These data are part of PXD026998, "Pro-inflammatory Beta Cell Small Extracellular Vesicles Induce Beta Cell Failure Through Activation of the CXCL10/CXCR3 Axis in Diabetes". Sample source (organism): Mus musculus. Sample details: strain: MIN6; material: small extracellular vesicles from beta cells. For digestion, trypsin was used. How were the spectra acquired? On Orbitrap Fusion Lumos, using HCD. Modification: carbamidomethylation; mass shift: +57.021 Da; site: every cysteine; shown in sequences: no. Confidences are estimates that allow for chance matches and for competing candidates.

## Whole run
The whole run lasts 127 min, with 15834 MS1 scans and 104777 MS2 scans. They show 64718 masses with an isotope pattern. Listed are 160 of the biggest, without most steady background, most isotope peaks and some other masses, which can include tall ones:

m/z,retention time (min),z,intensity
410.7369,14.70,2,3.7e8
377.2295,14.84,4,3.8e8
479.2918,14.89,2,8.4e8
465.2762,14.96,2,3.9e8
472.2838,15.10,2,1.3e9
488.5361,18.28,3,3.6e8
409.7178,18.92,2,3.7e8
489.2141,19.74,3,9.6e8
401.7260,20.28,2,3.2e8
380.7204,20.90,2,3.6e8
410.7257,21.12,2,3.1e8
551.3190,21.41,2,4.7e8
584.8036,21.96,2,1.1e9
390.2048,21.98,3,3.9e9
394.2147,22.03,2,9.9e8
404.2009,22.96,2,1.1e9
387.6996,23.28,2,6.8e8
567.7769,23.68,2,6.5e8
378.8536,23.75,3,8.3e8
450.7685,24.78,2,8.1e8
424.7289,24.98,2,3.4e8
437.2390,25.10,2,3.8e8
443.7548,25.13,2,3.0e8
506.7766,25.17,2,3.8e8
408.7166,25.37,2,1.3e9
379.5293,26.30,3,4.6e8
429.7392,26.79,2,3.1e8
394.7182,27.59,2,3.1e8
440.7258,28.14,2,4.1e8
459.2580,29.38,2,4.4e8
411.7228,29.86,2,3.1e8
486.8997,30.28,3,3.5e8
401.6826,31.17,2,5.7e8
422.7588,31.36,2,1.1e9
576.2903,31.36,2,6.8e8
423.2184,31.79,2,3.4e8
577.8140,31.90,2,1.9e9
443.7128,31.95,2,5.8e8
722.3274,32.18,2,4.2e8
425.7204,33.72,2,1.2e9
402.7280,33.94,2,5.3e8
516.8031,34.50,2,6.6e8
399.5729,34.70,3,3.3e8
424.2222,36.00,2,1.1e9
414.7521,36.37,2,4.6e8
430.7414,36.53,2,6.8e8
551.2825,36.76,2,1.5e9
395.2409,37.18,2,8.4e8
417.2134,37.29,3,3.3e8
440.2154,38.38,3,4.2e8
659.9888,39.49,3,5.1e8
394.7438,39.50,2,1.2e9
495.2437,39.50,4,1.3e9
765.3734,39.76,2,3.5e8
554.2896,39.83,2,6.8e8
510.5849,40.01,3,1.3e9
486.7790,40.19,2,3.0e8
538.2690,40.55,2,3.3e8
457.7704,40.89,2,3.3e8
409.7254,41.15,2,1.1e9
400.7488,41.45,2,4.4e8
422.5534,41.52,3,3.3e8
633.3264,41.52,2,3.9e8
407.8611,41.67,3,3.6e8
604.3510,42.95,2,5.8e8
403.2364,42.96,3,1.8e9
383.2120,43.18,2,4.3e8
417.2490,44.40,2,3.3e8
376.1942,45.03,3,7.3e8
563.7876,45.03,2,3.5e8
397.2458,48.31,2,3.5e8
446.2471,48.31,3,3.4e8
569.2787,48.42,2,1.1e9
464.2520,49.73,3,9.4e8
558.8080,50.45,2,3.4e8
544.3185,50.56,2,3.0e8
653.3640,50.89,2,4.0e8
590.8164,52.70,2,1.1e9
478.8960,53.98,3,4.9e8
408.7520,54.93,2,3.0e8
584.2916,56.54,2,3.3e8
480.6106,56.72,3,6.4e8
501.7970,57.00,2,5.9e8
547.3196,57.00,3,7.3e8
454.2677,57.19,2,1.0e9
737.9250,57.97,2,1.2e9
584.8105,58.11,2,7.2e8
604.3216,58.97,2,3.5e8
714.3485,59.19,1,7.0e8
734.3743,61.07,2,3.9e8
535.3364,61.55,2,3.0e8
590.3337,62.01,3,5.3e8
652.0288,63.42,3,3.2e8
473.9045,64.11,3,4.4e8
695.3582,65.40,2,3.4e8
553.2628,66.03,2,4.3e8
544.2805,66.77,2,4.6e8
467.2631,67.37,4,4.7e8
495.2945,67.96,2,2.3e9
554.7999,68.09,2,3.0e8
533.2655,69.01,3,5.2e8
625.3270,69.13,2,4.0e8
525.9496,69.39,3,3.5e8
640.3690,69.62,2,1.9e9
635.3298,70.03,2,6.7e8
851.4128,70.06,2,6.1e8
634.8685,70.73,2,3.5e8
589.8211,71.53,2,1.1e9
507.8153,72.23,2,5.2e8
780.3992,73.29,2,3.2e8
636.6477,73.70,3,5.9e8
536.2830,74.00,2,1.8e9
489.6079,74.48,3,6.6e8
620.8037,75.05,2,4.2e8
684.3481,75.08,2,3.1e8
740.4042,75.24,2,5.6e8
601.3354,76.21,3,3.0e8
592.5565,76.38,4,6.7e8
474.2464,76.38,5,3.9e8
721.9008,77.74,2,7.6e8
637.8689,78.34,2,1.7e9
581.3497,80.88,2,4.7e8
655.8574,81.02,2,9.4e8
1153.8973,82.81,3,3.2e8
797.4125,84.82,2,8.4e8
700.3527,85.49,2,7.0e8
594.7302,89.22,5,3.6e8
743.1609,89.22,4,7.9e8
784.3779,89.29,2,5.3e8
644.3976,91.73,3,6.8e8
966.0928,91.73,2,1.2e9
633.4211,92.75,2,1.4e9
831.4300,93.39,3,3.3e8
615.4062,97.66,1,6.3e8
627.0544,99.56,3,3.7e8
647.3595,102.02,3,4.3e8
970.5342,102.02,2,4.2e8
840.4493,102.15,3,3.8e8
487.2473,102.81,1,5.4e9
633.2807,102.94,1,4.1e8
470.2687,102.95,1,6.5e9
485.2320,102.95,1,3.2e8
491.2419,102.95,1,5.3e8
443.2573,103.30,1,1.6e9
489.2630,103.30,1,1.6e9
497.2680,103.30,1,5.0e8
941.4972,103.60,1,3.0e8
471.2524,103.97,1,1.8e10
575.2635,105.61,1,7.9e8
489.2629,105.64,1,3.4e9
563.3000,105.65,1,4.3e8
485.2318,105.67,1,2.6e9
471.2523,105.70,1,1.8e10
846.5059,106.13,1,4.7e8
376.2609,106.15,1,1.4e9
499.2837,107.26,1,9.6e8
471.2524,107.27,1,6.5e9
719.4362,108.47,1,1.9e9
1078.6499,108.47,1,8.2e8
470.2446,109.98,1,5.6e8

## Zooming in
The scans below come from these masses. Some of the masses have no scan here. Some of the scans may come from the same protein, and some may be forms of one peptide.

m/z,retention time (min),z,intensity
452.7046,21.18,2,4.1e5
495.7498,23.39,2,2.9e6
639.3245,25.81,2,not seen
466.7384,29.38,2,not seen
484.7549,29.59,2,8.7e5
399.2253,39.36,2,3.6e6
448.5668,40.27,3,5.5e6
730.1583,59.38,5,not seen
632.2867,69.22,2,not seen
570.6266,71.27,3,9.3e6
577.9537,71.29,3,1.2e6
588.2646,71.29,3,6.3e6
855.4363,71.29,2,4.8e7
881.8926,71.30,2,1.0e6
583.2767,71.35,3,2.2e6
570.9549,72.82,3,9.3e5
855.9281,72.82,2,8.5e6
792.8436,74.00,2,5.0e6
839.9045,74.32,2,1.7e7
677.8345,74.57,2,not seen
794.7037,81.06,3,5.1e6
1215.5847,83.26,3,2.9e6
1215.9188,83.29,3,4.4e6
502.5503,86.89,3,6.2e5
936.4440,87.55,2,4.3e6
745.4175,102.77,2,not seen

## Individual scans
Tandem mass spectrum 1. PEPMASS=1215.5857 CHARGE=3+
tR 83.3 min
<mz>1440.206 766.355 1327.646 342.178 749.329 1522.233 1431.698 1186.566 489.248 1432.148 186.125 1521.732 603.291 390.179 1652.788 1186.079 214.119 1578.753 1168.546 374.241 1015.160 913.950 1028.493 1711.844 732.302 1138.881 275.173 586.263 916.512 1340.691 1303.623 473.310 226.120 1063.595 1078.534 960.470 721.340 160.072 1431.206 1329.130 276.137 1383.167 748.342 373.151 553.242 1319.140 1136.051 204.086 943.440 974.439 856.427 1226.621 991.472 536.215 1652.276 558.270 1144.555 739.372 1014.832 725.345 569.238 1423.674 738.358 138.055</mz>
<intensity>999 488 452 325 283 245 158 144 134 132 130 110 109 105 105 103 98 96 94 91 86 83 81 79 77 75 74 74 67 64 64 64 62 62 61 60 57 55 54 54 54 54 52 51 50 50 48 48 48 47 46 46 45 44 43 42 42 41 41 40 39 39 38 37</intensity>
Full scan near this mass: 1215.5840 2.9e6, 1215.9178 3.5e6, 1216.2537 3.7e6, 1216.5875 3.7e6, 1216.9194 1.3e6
Peptide call: NVQFNYPQASVTDVTQNNFHNYFGGSEIVVAGK
ID confidence: 90%
Protein: Inter-alpha-trypsin inhibitor heavy chain H2 (Itih2, Q61703)
Peak labels:
275.173  y3
374.241  y4
473.310  y5
916.512  y10
1340.691  y13
739.372  y14²⁺
1327.646  y25²⁺
1440.206  y27²⁺
1521.732  y28²⁺
1578.753  y29²⁺
1144.555  y31³⁺
214.119  b2
342.178  b3
489.248  b4
603.291  b5
766.355  b6
991.472  b8
1319.140  y25-NH3²⁺
1383.167  y26-NH3²⁺
1431.206  y27-H2O²⁺
1431.698  y27-NH3²⁺
586.263  b5-NH3
748.342  b6-H2O
749.329  b6-NH3
974.439  b8-NH3
186.125  a2
738.358  a6
226.120  int(PQ)
276.137  int(QF)
390.179  int(QFN)
553.242  int(QFNY)
1522.233  y28²⁺ 13C

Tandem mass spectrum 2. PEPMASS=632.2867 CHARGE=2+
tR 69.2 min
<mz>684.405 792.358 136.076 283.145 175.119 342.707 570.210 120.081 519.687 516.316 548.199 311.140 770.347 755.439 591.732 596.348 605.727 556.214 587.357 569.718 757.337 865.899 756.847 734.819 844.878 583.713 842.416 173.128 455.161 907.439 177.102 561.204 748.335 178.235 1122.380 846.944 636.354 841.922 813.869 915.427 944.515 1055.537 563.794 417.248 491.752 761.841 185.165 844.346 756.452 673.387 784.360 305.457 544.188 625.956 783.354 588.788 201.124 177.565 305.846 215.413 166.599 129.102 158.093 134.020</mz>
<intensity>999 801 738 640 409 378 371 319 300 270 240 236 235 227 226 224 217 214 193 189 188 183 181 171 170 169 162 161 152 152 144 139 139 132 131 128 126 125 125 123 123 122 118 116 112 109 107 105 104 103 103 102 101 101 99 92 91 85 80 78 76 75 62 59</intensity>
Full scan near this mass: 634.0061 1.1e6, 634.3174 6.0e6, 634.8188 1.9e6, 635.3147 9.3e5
Peptide call: unidentified

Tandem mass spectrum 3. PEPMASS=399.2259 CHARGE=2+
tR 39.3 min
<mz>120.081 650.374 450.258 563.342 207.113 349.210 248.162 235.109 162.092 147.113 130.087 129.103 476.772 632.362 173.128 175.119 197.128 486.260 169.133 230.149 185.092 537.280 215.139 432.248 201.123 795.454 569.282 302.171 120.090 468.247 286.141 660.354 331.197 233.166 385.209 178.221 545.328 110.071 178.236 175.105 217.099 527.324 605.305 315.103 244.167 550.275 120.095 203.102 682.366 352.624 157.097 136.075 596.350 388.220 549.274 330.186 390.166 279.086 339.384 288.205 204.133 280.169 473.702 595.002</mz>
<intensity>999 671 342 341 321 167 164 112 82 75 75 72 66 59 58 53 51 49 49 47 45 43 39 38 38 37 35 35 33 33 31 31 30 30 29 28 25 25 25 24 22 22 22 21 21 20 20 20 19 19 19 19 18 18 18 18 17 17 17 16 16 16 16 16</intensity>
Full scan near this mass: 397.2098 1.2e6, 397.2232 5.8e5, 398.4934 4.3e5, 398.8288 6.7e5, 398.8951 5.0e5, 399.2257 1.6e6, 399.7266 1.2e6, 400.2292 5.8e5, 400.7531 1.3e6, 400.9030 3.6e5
Peptide call: FSITTTK
ID confidence: 99%
Peak labels:
147.113  y1
248.162  y2
349.210  y3
450.258  y4
563.342  y5
650.374  y6
235.109  b2
129.103  y1-H2O
130.087  y1-NH3
230.149  y2-H2O
331.197  y3-H2O
432.248  y4-H2O
545.328  y5-H2O
632.362  y6-H2O
217.099  b2-H2O
330.186  b3-H2O
207.113  a2
173.128  int(SI-CO)
185.092  int(TT-H2O)
197.128  int(IT-H2O)
201.123  int(SI)
203.102  int(TT)
215.139  int(IT)
302.171  int(SIT)
120.081  imm(F)

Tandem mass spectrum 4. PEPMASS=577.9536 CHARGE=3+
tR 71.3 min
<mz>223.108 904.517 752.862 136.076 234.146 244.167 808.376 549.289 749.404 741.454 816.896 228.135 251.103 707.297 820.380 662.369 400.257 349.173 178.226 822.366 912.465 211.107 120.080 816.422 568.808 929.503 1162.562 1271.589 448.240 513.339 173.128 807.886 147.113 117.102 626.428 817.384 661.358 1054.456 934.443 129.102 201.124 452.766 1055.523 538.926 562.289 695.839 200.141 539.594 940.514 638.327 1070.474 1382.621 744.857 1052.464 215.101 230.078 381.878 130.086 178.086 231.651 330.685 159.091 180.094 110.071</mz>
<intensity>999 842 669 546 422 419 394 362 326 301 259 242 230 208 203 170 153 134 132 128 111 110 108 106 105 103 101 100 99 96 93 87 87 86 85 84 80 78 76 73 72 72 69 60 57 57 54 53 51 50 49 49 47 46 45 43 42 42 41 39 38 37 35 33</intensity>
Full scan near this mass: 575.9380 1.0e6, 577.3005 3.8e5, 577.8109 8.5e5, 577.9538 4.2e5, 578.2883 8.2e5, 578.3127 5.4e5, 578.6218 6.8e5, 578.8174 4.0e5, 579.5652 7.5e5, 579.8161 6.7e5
Peptide call: VQNDIDIYSLTVDSK and a sodium ion in place of a proton (+21.982 Da), position not fixed by the fragments
ID confidence: 90%
Peak labels:
147.113  y1
234.146  y2
349.173  y3
448.240  y4
549.289  y5
662.369  y6
749.404  y7
912.465  y8
1162.562  y10
638.327  y11²⁺
695.839  y12²⁺
752.862  y13²⁺
816.896  y14²⁺
228.135  b2
707.297  b6
820.380  b7
1070.474  b9
129.102  y1-H2O
130.086  y1-NH3
807.886  y14-H2O²⁺
808.376  y14-NH3²⁺
211.107  b2-NH3
1052.464  b9-H2O
200.141  a2
173.128  int(SL-CO)
201.124  int(SL)
215.101  int(VD)
223.108  int(YS-CO)
230.078  int(ND)
251.103  int(YS)
136.076  imm(Y)

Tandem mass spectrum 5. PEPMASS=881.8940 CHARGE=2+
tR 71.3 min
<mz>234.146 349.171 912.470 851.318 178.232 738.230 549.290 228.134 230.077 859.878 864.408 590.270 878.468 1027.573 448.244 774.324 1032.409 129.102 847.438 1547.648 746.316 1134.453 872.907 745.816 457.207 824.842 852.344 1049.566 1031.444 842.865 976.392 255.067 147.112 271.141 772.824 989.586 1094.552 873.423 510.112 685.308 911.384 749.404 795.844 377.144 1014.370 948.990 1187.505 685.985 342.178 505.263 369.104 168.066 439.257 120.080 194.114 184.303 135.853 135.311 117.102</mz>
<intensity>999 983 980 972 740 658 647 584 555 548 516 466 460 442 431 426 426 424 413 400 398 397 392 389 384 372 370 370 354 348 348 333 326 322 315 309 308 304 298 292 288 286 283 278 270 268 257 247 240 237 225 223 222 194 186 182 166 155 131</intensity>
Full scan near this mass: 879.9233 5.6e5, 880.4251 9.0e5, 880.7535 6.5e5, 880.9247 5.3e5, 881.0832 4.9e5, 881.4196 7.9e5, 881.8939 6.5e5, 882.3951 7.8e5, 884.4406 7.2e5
Compared with scan 4, the neutral mass is about 30.93 Da heavier. The peaks in common include that scan's b2, y1, y2, y3, y4, y5, y7 and y8. Shifted by that mass: that scan's b6 to 738.230, b7 to 851.318.
Peptide call: VQNDIDIYSLTVDSK plus an iron(III) ion in place of three protons (+52.911 Da), site not determined
ID confidence: 90%
Peak labels:
147.112  y1
234.146  y2
349.171  y3
448.244  y4
549.290  y5
749.404  y7
912.470  y8
228.134  b2
342.178  b3
457.207  b4
738.230  b6
851.318  b7
1014.370  b8
129.102  y1-H2O

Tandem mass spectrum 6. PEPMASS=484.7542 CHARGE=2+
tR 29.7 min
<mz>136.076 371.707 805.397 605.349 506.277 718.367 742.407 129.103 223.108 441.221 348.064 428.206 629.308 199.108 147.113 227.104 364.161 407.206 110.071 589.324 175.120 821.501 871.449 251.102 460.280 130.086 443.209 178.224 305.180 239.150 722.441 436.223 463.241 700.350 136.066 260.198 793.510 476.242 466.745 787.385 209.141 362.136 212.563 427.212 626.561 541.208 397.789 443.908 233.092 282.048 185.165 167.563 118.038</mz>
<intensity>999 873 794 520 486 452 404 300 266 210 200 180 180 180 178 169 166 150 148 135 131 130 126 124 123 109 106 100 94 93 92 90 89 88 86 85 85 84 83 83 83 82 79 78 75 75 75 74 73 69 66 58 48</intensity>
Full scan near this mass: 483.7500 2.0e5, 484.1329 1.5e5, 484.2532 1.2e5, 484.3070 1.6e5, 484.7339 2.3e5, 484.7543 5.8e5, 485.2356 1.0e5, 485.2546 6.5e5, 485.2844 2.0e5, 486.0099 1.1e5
Peptide call: PEHVVMTR
ID confidence: 99%
Peak labels:
175.120  y1
407.206  y3
506.277  y4
605.349  y5
742.407  y6
371.707  y6²⁺
871.449  y7
227.104  b2
364.161  b3
199.108  a2
476.242  prec-NH3²⁺
110.071  imm(H)

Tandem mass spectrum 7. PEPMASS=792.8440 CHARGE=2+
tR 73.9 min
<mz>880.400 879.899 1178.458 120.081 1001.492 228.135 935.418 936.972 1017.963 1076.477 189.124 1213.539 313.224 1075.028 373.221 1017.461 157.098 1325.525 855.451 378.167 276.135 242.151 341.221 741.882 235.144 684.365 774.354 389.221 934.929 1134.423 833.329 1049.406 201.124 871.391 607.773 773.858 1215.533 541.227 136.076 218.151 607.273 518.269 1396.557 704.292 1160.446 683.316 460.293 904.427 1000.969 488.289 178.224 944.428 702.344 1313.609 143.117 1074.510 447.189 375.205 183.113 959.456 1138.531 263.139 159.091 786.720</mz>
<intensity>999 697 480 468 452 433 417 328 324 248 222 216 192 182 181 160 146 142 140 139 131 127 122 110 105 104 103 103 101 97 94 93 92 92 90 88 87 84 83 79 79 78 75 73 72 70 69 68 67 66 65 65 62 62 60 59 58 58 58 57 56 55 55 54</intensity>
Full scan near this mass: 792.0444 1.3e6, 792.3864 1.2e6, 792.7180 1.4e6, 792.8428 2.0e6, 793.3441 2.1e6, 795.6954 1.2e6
Peptide call: VYDYYETDEFAVA
ID confidence: 99%
Peak labels:
189.124  y2
263.139  b2
378.167  b3
541.227  b4
704.292  b5
833.329  b6
1049.406  b8
1178.458  b9
1325.525  b10
1396.557  b11
242.151  y3-H2O
389.221  y4-H2O
518.269  y5-H2O
1160.446  b9-H2O
235.144  a2
120.081  imm(F)
136.076  imm(Y)

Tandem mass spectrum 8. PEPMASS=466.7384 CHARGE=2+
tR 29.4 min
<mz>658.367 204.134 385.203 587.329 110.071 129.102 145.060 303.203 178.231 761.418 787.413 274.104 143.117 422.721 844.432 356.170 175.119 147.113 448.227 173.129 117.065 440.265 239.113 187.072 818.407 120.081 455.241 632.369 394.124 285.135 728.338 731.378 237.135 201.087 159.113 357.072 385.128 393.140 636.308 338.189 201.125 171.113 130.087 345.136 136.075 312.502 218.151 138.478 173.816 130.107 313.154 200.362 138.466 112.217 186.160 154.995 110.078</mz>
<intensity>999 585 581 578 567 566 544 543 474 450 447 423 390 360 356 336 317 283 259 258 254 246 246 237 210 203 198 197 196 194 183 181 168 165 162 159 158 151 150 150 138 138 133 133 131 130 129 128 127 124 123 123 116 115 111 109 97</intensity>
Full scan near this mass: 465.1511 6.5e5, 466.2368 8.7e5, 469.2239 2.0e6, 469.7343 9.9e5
Peptide call: SGEPICLR via the M+1 peak
ID confidence: 95%
Protein: Predicted gene, 47429 (Gm47429, A0A286YCQ8)
Peak labels:
175.119  y1
448.227  y3
658.367  y5
787.413  y6
844.432  y7
422.721  y7²⁺
145.060  b2
274.104  b3
385.203  y6-H2O²⁺
117.065  a2

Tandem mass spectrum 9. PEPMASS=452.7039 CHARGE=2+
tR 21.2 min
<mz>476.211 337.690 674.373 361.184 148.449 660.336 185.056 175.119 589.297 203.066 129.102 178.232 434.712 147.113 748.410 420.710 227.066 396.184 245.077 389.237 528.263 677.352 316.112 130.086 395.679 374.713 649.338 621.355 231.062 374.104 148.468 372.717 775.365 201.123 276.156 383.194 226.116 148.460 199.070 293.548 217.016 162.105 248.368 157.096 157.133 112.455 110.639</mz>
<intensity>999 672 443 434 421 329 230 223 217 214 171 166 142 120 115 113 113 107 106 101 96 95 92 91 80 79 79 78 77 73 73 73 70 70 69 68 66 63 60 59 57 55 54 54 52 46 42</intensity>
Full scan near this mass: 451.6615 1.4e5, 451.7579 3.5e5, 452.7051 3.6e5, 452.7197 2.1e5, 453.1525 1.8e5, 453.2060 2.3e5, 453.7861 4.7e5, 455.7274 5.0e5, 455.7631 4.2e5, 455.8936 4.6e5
Peptide call: EDAIDGER
ID confidence: 99%
Peak labels:
175.119  y1
361.184  y3
476.211  y4
589.297  y5
660.336  y6
775.365  y7
245.077  b2
316.112  b3
227.066  b2-H2O

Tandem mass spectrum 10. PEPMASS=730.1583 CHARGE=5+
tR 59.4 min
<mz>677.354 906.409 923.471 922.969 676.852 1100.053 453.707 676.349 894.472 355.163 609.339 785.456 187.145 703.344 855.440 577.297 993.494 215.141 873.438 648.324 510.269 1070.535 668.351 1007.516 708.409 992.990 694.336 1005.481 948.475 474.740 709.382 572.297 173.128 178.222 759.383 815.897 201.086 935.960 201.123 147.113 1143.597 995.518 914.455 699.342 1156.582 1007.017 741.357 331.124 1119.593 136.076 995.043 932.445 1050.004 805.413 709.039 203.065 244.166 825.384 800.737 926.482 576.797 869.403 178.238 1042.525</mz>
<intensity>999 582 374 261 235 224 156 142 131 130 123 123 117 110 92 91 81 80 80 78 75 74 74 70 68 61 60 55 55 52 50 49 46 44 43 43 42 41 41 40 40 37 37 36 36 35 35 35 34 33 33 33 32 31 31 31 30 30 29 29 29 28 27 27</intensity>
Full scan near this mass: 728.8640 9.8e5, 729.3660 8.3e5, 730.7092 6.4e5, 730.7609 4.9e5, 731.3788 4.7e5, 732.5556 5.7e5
Peptide call: TLNPEHLGQGGVQREEVPAADLSDQVPDTESETK
ID confidence: 90%
Peak labels:
147.113  y1
694.336  y6
906.409  y8
453.707  y8²⁺
1005.481  y9
215.141  b2
805.413  b7
873.438  b16²⁺
922.969  b17²⁺
1007.017  b19²⁺
1042.525  b20²⁺
1100.053  b21²⁺
1156.582  b22²⁺
914.455  b26³⁺
187.145  a2
331.124  int(SDQ)
355.163  int(PAAD)
923.471  b17²⁺ 13C
1007.516  b19²⁺ 13C

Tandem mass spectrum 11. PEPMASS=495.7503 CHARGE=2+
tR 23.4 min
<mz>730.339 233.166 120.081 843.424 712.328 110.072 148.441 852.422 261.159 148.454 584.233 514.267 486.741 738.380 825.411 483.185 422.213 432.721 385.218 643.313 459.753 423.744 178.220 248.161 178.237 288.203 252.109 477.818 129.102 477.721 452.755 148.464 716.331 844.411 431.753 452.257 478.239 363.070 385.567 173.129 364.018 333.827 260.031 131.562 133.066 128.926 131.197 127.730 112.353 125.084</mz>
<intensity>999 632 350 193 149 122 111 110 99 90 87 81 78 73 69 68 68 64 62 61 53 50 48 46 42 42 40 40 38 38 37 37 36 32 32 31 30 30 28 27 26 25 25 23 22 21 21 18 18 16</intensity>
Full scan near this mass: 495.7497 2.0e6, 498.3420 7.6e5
Peptide call: FLSEEHTK
ID confidence: 99%
Protein: Solute carrier family 7 member 14 (Slc7a14, Q8BXR1)
Peak labels:
248.161  y2
385.218  y3
514.267  y4
643.313  y5
730.339  y6
843.424  y7
422.213  y7²⁺
261.159  b2
129.102  y1-H2O
712.328  y6-H2O
825.411  y7-H2O
233.166  a2
486.741  prec-H2O²⁺
483.185  int(SEEH)
110.072  imm(H)
120.081  imm(F)

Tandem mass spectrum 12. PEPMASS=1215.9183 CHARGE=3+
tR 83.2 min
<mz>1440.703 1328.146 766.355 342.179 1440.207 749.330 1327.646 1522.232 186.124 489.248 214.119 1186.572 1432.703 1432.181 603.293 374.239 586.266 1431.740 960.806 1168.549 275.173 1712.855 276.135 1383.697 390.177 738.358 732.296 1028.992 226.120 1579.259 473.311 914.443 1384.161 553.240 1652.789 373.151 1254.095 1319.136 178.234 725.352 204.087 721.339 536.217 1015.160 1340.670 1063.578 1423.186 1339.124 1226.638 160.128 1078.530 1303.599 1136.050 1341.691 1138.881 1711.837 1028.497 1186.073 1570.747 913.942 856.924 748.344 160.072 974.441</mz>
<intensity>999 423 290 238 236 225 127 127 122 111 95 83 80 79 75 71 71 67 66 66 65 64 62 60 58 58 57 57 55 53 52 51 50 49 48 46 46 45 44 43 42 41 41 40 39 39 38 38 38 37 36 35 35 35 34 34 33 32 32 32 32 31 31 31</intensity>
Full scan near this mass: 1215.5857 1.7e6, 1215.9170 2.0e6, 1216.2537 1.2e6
Peptide call: NVQFNYPQASVTDVTQNNFHN(deam)YFGGSEIVVAGK
ID confidence: 30%
Could also be: NVQFNYPQASVTDVTQNN(deam)FHNYFGGSEIVVAGK (confidence 25%); NVQFNYPQASVTDVTQN(deam)NFHNYFGGSEIVVAGK (confidence 20%); NVQFNYPQASVTDVTQ(deam)NNFHNYFGGSEIVVAGK (confidence 5%); other (confidence 20%)
The fragments leave the site open.
Protein: Inter-alpha-trypsin inhibitor heavy chain H2 (Itih2, Q61703)
Peak labels for the leading candidate:
275.173  y3
374.239  y4
473.311  y5
1063.578  y11
1226.638  y12
1328.146  y25²⁺
1440.703  y27²⁺
1522.232  y28²⁺
1579.259  y29²⁺
1652.789  y30²⁺
214.119  b2
342.179  b3
489.248  b4
603.293  b5
766.355  b6
1319.136  y25-H2O²⁺
1432.181  y27-NH3²⁺
1570.747  y29-NH3²⁺
586.266  b5-NH3
748.344  b6-H2O
749.330  b6-NH3
974.441  b8-NH3
186.124  a2
738.358  a6
226.120  int(PQ)
276.135  int(QF)
390.177  int(QFN)
553.240  int(QFNY)

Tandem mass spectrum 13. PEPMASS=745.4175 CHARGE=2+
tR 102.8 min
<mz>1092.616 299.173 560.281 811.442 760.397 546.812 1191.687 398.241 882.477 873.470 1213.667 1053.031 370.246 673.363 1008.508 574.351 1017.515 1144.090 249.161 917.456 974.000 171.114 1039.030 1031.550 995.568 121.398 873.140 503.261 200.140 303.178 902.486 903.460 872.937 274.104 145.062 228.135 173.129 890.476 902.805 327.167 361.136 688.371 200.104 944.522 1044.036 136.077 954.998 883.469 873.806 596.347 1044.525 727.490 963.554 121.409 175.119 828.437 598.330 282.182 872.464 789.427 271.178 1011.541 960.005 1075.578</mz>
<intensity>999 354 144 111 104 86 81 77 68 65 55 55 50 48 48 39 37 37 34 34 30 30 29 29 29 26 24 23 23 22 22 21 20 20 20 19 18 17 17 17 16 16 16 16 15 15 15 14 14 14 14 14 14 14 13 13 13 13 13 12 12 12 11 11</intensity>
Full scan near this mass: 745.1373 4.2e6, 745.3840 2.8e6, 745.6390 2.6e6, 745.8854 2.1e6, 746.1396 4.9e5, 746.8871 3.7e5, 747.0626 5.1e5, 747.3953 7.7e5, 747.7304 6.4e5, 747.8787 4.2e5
Peptide call: FKPLSDKIQQER via the M+1 peak
ID confidence: 55%
Could also be: other (confidence 45%)
Protein: Replication factor C subunit 4 (Rfc4, Q99J62), if the peptide is right
Peak labels:
175.119  y1
560.281  y4
673.363  y5
1213.667  y10
688.371  b6
598.330  y10-H2O²⁺

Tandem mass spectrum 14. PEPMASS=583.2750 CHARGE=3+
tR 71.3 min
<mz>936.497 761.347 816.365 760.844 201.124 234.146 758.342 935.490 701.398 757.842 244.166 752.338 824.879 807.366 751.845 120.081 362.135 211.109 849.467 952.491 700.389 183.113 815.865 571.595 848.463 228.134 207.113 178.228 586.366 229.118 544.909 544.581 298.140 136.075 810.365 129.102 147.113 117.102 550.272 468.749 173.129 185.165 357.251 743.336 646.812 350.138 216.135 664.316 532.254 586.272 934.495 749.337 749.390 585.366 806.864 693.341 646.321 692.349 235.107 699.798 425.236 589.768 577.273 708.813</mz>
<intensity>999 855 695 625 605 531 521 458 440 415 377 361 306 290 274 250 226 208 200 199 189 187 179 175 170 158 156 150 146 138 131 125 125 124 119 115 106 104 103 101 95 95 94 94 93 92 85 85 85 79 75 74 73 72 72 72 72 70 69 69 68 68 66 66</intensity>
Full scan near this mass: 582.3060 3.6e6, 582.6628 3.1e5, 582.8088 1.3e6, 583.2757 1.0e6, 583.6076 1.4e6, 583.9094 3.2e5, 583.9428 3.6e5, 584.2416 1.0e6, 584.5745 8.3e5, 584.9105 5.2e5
Relative to scan 5, the neutral mass is about 14.97 Da lighter. Recurring here: that scan's b2, y1, y2 and y7.
Peptide call: VQNDIDIYSLTVDSK, carrying a calcium ion in place of two protons (+37.947 Da) at an undetermined site
ID confidence: 90%
Peak labels:
147.113  y1
234.146  y2
749.390  y7
589.768  y10²⁺
646.321  y11²⁺
760.844  y13²⁺
824.879  y14²⁺
228.134  b2
129.102  y1-H2O
216.135  y2-H2O
532.254  y5-NH3
751.845  y13-H2O²⁺
752.338  y13-NH3²⁺
815.865  y14-H2O²⁺
816.365  y14-NH3²⁺
211.109  b2-NH3
577.273  prec-H2O³⁺
136.075  imm(Y)
761.347  y13²⁺ 13C

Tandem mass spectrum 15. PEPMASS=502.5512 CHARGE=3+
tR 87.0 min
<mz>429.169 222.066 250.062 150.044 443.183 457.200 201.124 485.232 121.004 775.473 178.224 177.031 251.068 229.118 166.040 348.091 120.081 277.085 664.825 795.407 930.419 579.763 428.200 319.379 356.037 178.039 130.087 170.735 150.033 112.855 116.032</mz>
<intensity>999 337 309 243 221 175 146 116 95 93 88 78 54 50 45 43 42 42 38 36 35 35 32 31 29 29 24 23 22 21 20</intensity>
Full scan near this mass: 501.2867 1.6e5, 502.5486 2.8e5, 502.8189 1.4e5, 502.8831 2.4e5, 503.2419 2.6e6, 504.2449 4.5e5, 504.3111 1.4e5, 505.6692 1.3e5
Peptide call: no peptide assigned

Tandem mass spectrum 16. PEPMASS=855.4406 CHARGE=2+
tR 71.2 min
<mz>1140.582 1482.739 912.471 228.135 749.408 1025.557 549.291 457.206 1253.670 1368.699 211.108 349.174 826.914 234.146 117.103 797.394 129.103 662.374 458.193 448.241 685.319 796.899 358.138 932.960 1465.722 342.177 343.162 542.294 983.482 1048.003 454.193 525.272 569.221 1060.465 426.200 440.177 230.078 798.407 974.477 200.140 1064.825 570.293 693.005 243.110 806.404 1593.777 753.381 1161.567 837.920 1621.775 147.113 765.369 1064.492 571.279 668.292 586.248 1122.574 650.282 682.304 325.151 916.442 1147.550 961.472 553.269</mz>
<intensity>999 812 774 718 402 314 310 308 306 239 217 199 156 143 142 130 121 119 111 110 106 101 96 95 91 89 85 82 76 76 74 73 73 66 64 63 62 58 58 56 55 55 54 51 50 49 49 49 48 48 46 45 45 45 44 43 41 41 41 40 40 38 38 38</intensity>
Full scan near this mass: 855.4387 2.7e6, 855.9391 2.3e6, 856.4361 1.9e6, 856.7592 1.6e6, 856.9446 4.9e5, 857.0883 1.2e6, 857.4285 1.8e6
Relative to scan 4, this peptide measures about 21.97 Da lighter. The peaks in common include that scan's y1, y2, y3, y4, y5, y6, y7 and y8. Shifted by that mass: scan 4's b6 to 685.319, b7 to 798.407, y10 to 1140.582.
Peptide call: VQNDIDIYSLTVDSK
ID confidence: 90%
Peak labels:
147.113  y1
234.146  y2
349.174  y3
448.241  y4
549.291  y5
662.374  y6
749.408  y7
912.471  y8
1025.557  y9
1140.582  y10
1253.670  y11
1368.699  y12
1482.739  y13
228.135  b2
342.177  b3
457.206  b4
570.293  b5
685.319  b6
798.407  b7
961.472  b8
129.103  y1-H2O
1122.574  y10-H2O
1465.722  y13-NH3
1593.777  y14-NH3
796.899  y14-H2O²⁺
797.394  y14-NH3²⁺
211.108  b2-NH3
325.151  b3-NH3
440.177  b4-NH3
553.269  b5-NH3
668.292  b6-NH3
200.140  a2
542.294  a5
230.078  int(ND)
243.110  int(QN)
343.162  int(NDI)
358.138  int(QND)
458.193  int(NDID)

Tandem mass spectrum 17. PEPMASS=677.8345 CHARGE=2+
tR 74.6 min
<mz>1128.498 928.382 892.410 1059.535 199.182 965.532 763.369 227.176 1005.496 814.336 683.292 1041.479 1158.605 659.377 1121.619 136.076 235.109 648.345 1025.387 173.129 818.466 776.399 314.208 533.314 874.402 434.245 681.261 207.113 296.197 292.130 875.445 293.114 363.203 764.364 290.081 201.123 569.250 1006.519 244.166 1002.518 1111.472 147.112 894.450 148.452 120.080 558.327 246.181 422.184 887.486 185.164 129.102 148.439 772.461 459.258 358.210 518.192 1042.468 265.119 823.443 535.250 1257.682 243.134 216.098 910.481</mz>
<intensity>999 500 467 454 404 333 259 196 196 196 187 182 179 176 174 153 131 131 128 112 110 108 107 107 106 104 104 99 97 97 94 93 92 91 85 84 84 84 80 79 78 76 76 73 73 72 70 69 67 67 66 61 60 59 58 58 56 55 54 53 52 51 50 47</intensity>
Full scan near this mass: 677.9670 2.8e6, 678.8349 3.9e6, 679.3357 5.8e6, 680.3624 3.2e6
Peptide call: LISLNMNFCSR
ID confidence: 99%
Peak labels:
422.184  y3
569.250  y4
683.292  y5
814.336  y6
928.382  y7
1041.479  y8
1128.498  y9
227.176  b2
314.208  b3
1111.472  y9-NH3
296.197  b3-H2O
199.182  a2
120.080  imm(F)

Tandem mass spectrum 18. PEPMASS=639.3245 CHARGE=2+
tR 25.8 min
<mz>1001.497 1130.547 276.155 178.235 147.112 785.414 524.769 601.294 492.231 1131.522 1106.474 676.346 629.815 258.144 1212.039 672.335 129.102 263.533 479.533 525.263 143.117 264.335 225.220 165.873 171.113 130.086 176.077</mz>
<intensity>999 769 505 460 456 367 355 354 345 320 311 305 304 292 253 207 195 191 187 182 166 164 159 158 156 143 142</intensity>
Peptide call: no reliable match

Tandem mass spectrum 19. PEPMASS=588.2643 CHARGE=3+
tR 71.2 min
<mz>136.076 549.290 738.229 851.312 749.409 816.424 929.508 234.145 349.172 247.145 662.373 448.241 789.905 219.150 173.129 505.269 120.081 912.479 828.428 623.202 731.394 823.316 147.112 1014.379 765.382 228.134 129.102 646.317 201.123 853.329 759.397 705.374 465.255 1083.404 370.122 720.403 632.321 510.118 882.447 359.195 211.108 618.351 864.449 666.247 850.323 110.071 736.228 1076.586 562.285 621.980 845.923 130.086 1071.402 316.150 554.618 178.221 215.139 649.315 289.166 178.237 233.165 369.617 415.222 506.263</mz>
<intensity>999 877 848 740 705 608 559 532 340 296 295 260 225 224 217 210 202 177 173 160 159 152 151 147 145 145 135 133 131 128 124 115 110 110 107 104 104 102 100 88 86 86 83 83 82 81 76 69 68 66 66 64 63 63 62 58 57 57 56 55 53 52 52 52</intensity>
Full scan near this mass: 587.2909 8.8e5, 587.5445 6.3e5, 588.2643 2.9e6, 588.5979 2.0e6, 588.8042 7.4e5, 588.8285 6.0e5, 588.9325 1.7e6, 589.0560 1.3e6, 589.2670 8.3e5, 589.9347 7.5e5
The same neutral mass as scan 5, in a different charge state and at about the same time. A modification may sit on another residue here, which would move the fragments between the two sites. Recurring here: scan 5's b8, y1, y2, y3, y4, y5, y7 and y8.
Peptide call: VQNDIDIYSLTVDSK + an iron(III) ion in place of three protons (+52.911 Da) (site open)
ID confidence: 90%
Peak labels:
147.112  y1
234.145  y2
349.172  y3
448.241  y4
549.290  y5
662.373  y6
749.409  y7
912.479  y8
228.134  b2
510.118  b4
623.202  b5
738.229  b6
851.312  b7
1014.379  b8
129.102  y1-H2O
130.086  y1-NH3
731.394  y7-H2O
562.285  y10-NH3²⁺
211.108  b2-NH3
1083.404  b9-H2O
823.316  a7
173.129  int(SL-CO)
201.123  int(SL)
215.139  int(LT)
316.150  int(TVD)
505.269  int(IDIY)
136.076  imm(Y)

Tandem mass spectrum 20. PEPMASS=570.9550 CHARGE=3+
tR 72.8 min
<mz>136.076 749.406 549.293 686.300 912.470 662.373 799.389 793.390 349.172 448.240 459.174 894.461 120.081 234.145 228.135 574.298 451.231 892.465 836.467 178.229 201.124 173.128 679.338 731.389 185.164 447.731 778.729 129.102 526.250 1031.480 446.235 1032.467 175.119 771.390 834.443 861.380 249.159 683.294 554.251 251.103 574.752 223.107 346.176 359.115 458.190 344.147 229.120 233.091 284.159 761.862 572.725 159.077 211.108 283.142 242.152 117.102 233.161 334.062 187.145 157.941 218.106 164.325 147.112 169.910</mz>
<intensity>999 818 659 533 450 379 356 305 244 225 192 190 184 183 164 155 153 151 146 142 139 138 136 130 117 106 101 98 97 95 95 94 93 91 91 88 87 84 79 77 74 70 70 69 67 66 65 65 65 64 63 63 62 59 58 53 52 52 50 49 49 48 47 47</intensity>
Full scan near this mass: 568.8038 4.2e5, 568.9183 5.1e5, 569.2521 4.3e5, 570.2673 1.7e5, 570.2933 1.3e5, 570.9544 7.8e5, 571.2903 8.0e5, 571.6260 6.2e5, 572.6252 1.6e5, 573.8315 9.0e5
Relative to scan 16, the neutral mass is about 0.98 Da heavier. The peaks in common include that scan's y1, y2, y3, y4, y5, y6, y7 and y8. Shifted by that mass: that scan's b4 to 458.190, b6 to 686.300, b7 to 799.389.
Peptide call: VQN(deam)DIDIYSLTVDSK
ID confidence: 95%
Peak labels:
147.112  y1
234.145  y2
349.172  y3
448.240  y4
549.293  y5
662.373  y6
749.406  y7
912.470  y8
228.135  b2
458.190  b4
686.300  b6
799.389  b7
129.102  y1-H2O
731.389  y7-H2O
894.461  y8-H2O
447.731  y8-H2O²⁺
211.108  b2-NH3
554.251  b5-NH3
1031.480  b9-H2O
771.390  a7
173.128  int(SL-CO)
201.124  int(SL)
223.107  int(YS-CO)
229.120  int(DI)
233.091  int(YS-H2O)
251.103  int(YS)
344.147  int(N(deam)DI)
459.174  int(N(deam)DID)
136.076  imm(Y)

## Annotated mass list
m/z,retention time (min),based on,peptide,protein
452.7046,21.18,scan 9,EDAIDGER,-
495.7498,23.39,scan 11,FLSEEHTK,Slc7a14
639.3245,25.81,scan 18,unlabelled,-
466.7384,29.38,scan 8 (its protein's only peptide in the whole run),SGEPICLR via the M+1 peak,"Predicted gene, 47429 (A0A286YCQ8) (rests on one peptide)"
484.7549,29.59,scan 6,PEHVVMTR,-
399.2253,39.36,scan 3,FSITTTK,-
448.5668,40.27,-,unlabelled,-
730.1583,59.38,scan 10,TLNPEHLGQGGVQREEVPAADLSDQVPDTESETK,-
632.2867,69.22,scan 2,unlabelled,-
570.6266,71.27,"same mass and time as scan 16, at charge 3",VQNDIDIYSLTVDSK,-
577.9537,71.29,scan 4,"VQNDIDIYSLTVDSK, carrying a sodium ion in place of a proton (+21.982 Da) at an undetermined site",-
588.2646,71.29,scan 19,VQNDIDIYSLTVDSK with an iron(III) ion in place of three protons (+52.911 Da) (unlocalised),-
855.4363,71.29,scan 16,VQNDIDIYSLTVDSK,-
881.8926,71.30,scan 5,"VQNDIDIYSLTVDSK and an iron(III) ion in place of three protons (+52.911 Da), position not fixed by the fragments",-
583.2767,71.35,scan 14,"VQNDIDIYSLTVDSK and a calcium ion in place of two protons (+37.947 Da), position not fixed by the fragments",-
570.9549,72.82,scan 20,VQN(deam)DIDIYSLTVDSK,-
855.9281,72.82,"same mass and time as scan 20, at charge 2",VQN(deam)DIDIYSLTVDSK,-
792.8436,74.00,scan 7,VYDYYETDEFAVA,-
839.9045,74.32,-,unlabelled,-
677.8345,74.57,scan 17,LISLNMNFCSR,-
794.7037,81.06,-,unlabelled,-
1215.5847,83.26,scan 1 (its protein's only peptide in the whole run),NVQFNYPQASVTDVTQNNFHNYFGGSEIVVAGK,Itih2 (rests on one peptide)
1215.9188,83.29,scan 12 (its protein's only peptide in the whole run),NVQFNYPQASVTDVTQNNFHN(deam)YFGGSEIVVAGK (site uncertain),Itih2 (rests on one peptide)
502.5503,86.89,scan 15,unlabelled,-
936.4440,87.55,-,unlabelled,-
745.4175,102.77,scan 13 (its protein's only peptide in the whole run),FKPLSDKIQQER via the M+1 peak (uncertain),"Rfc4, if the peptide is right (rests on one peptide)"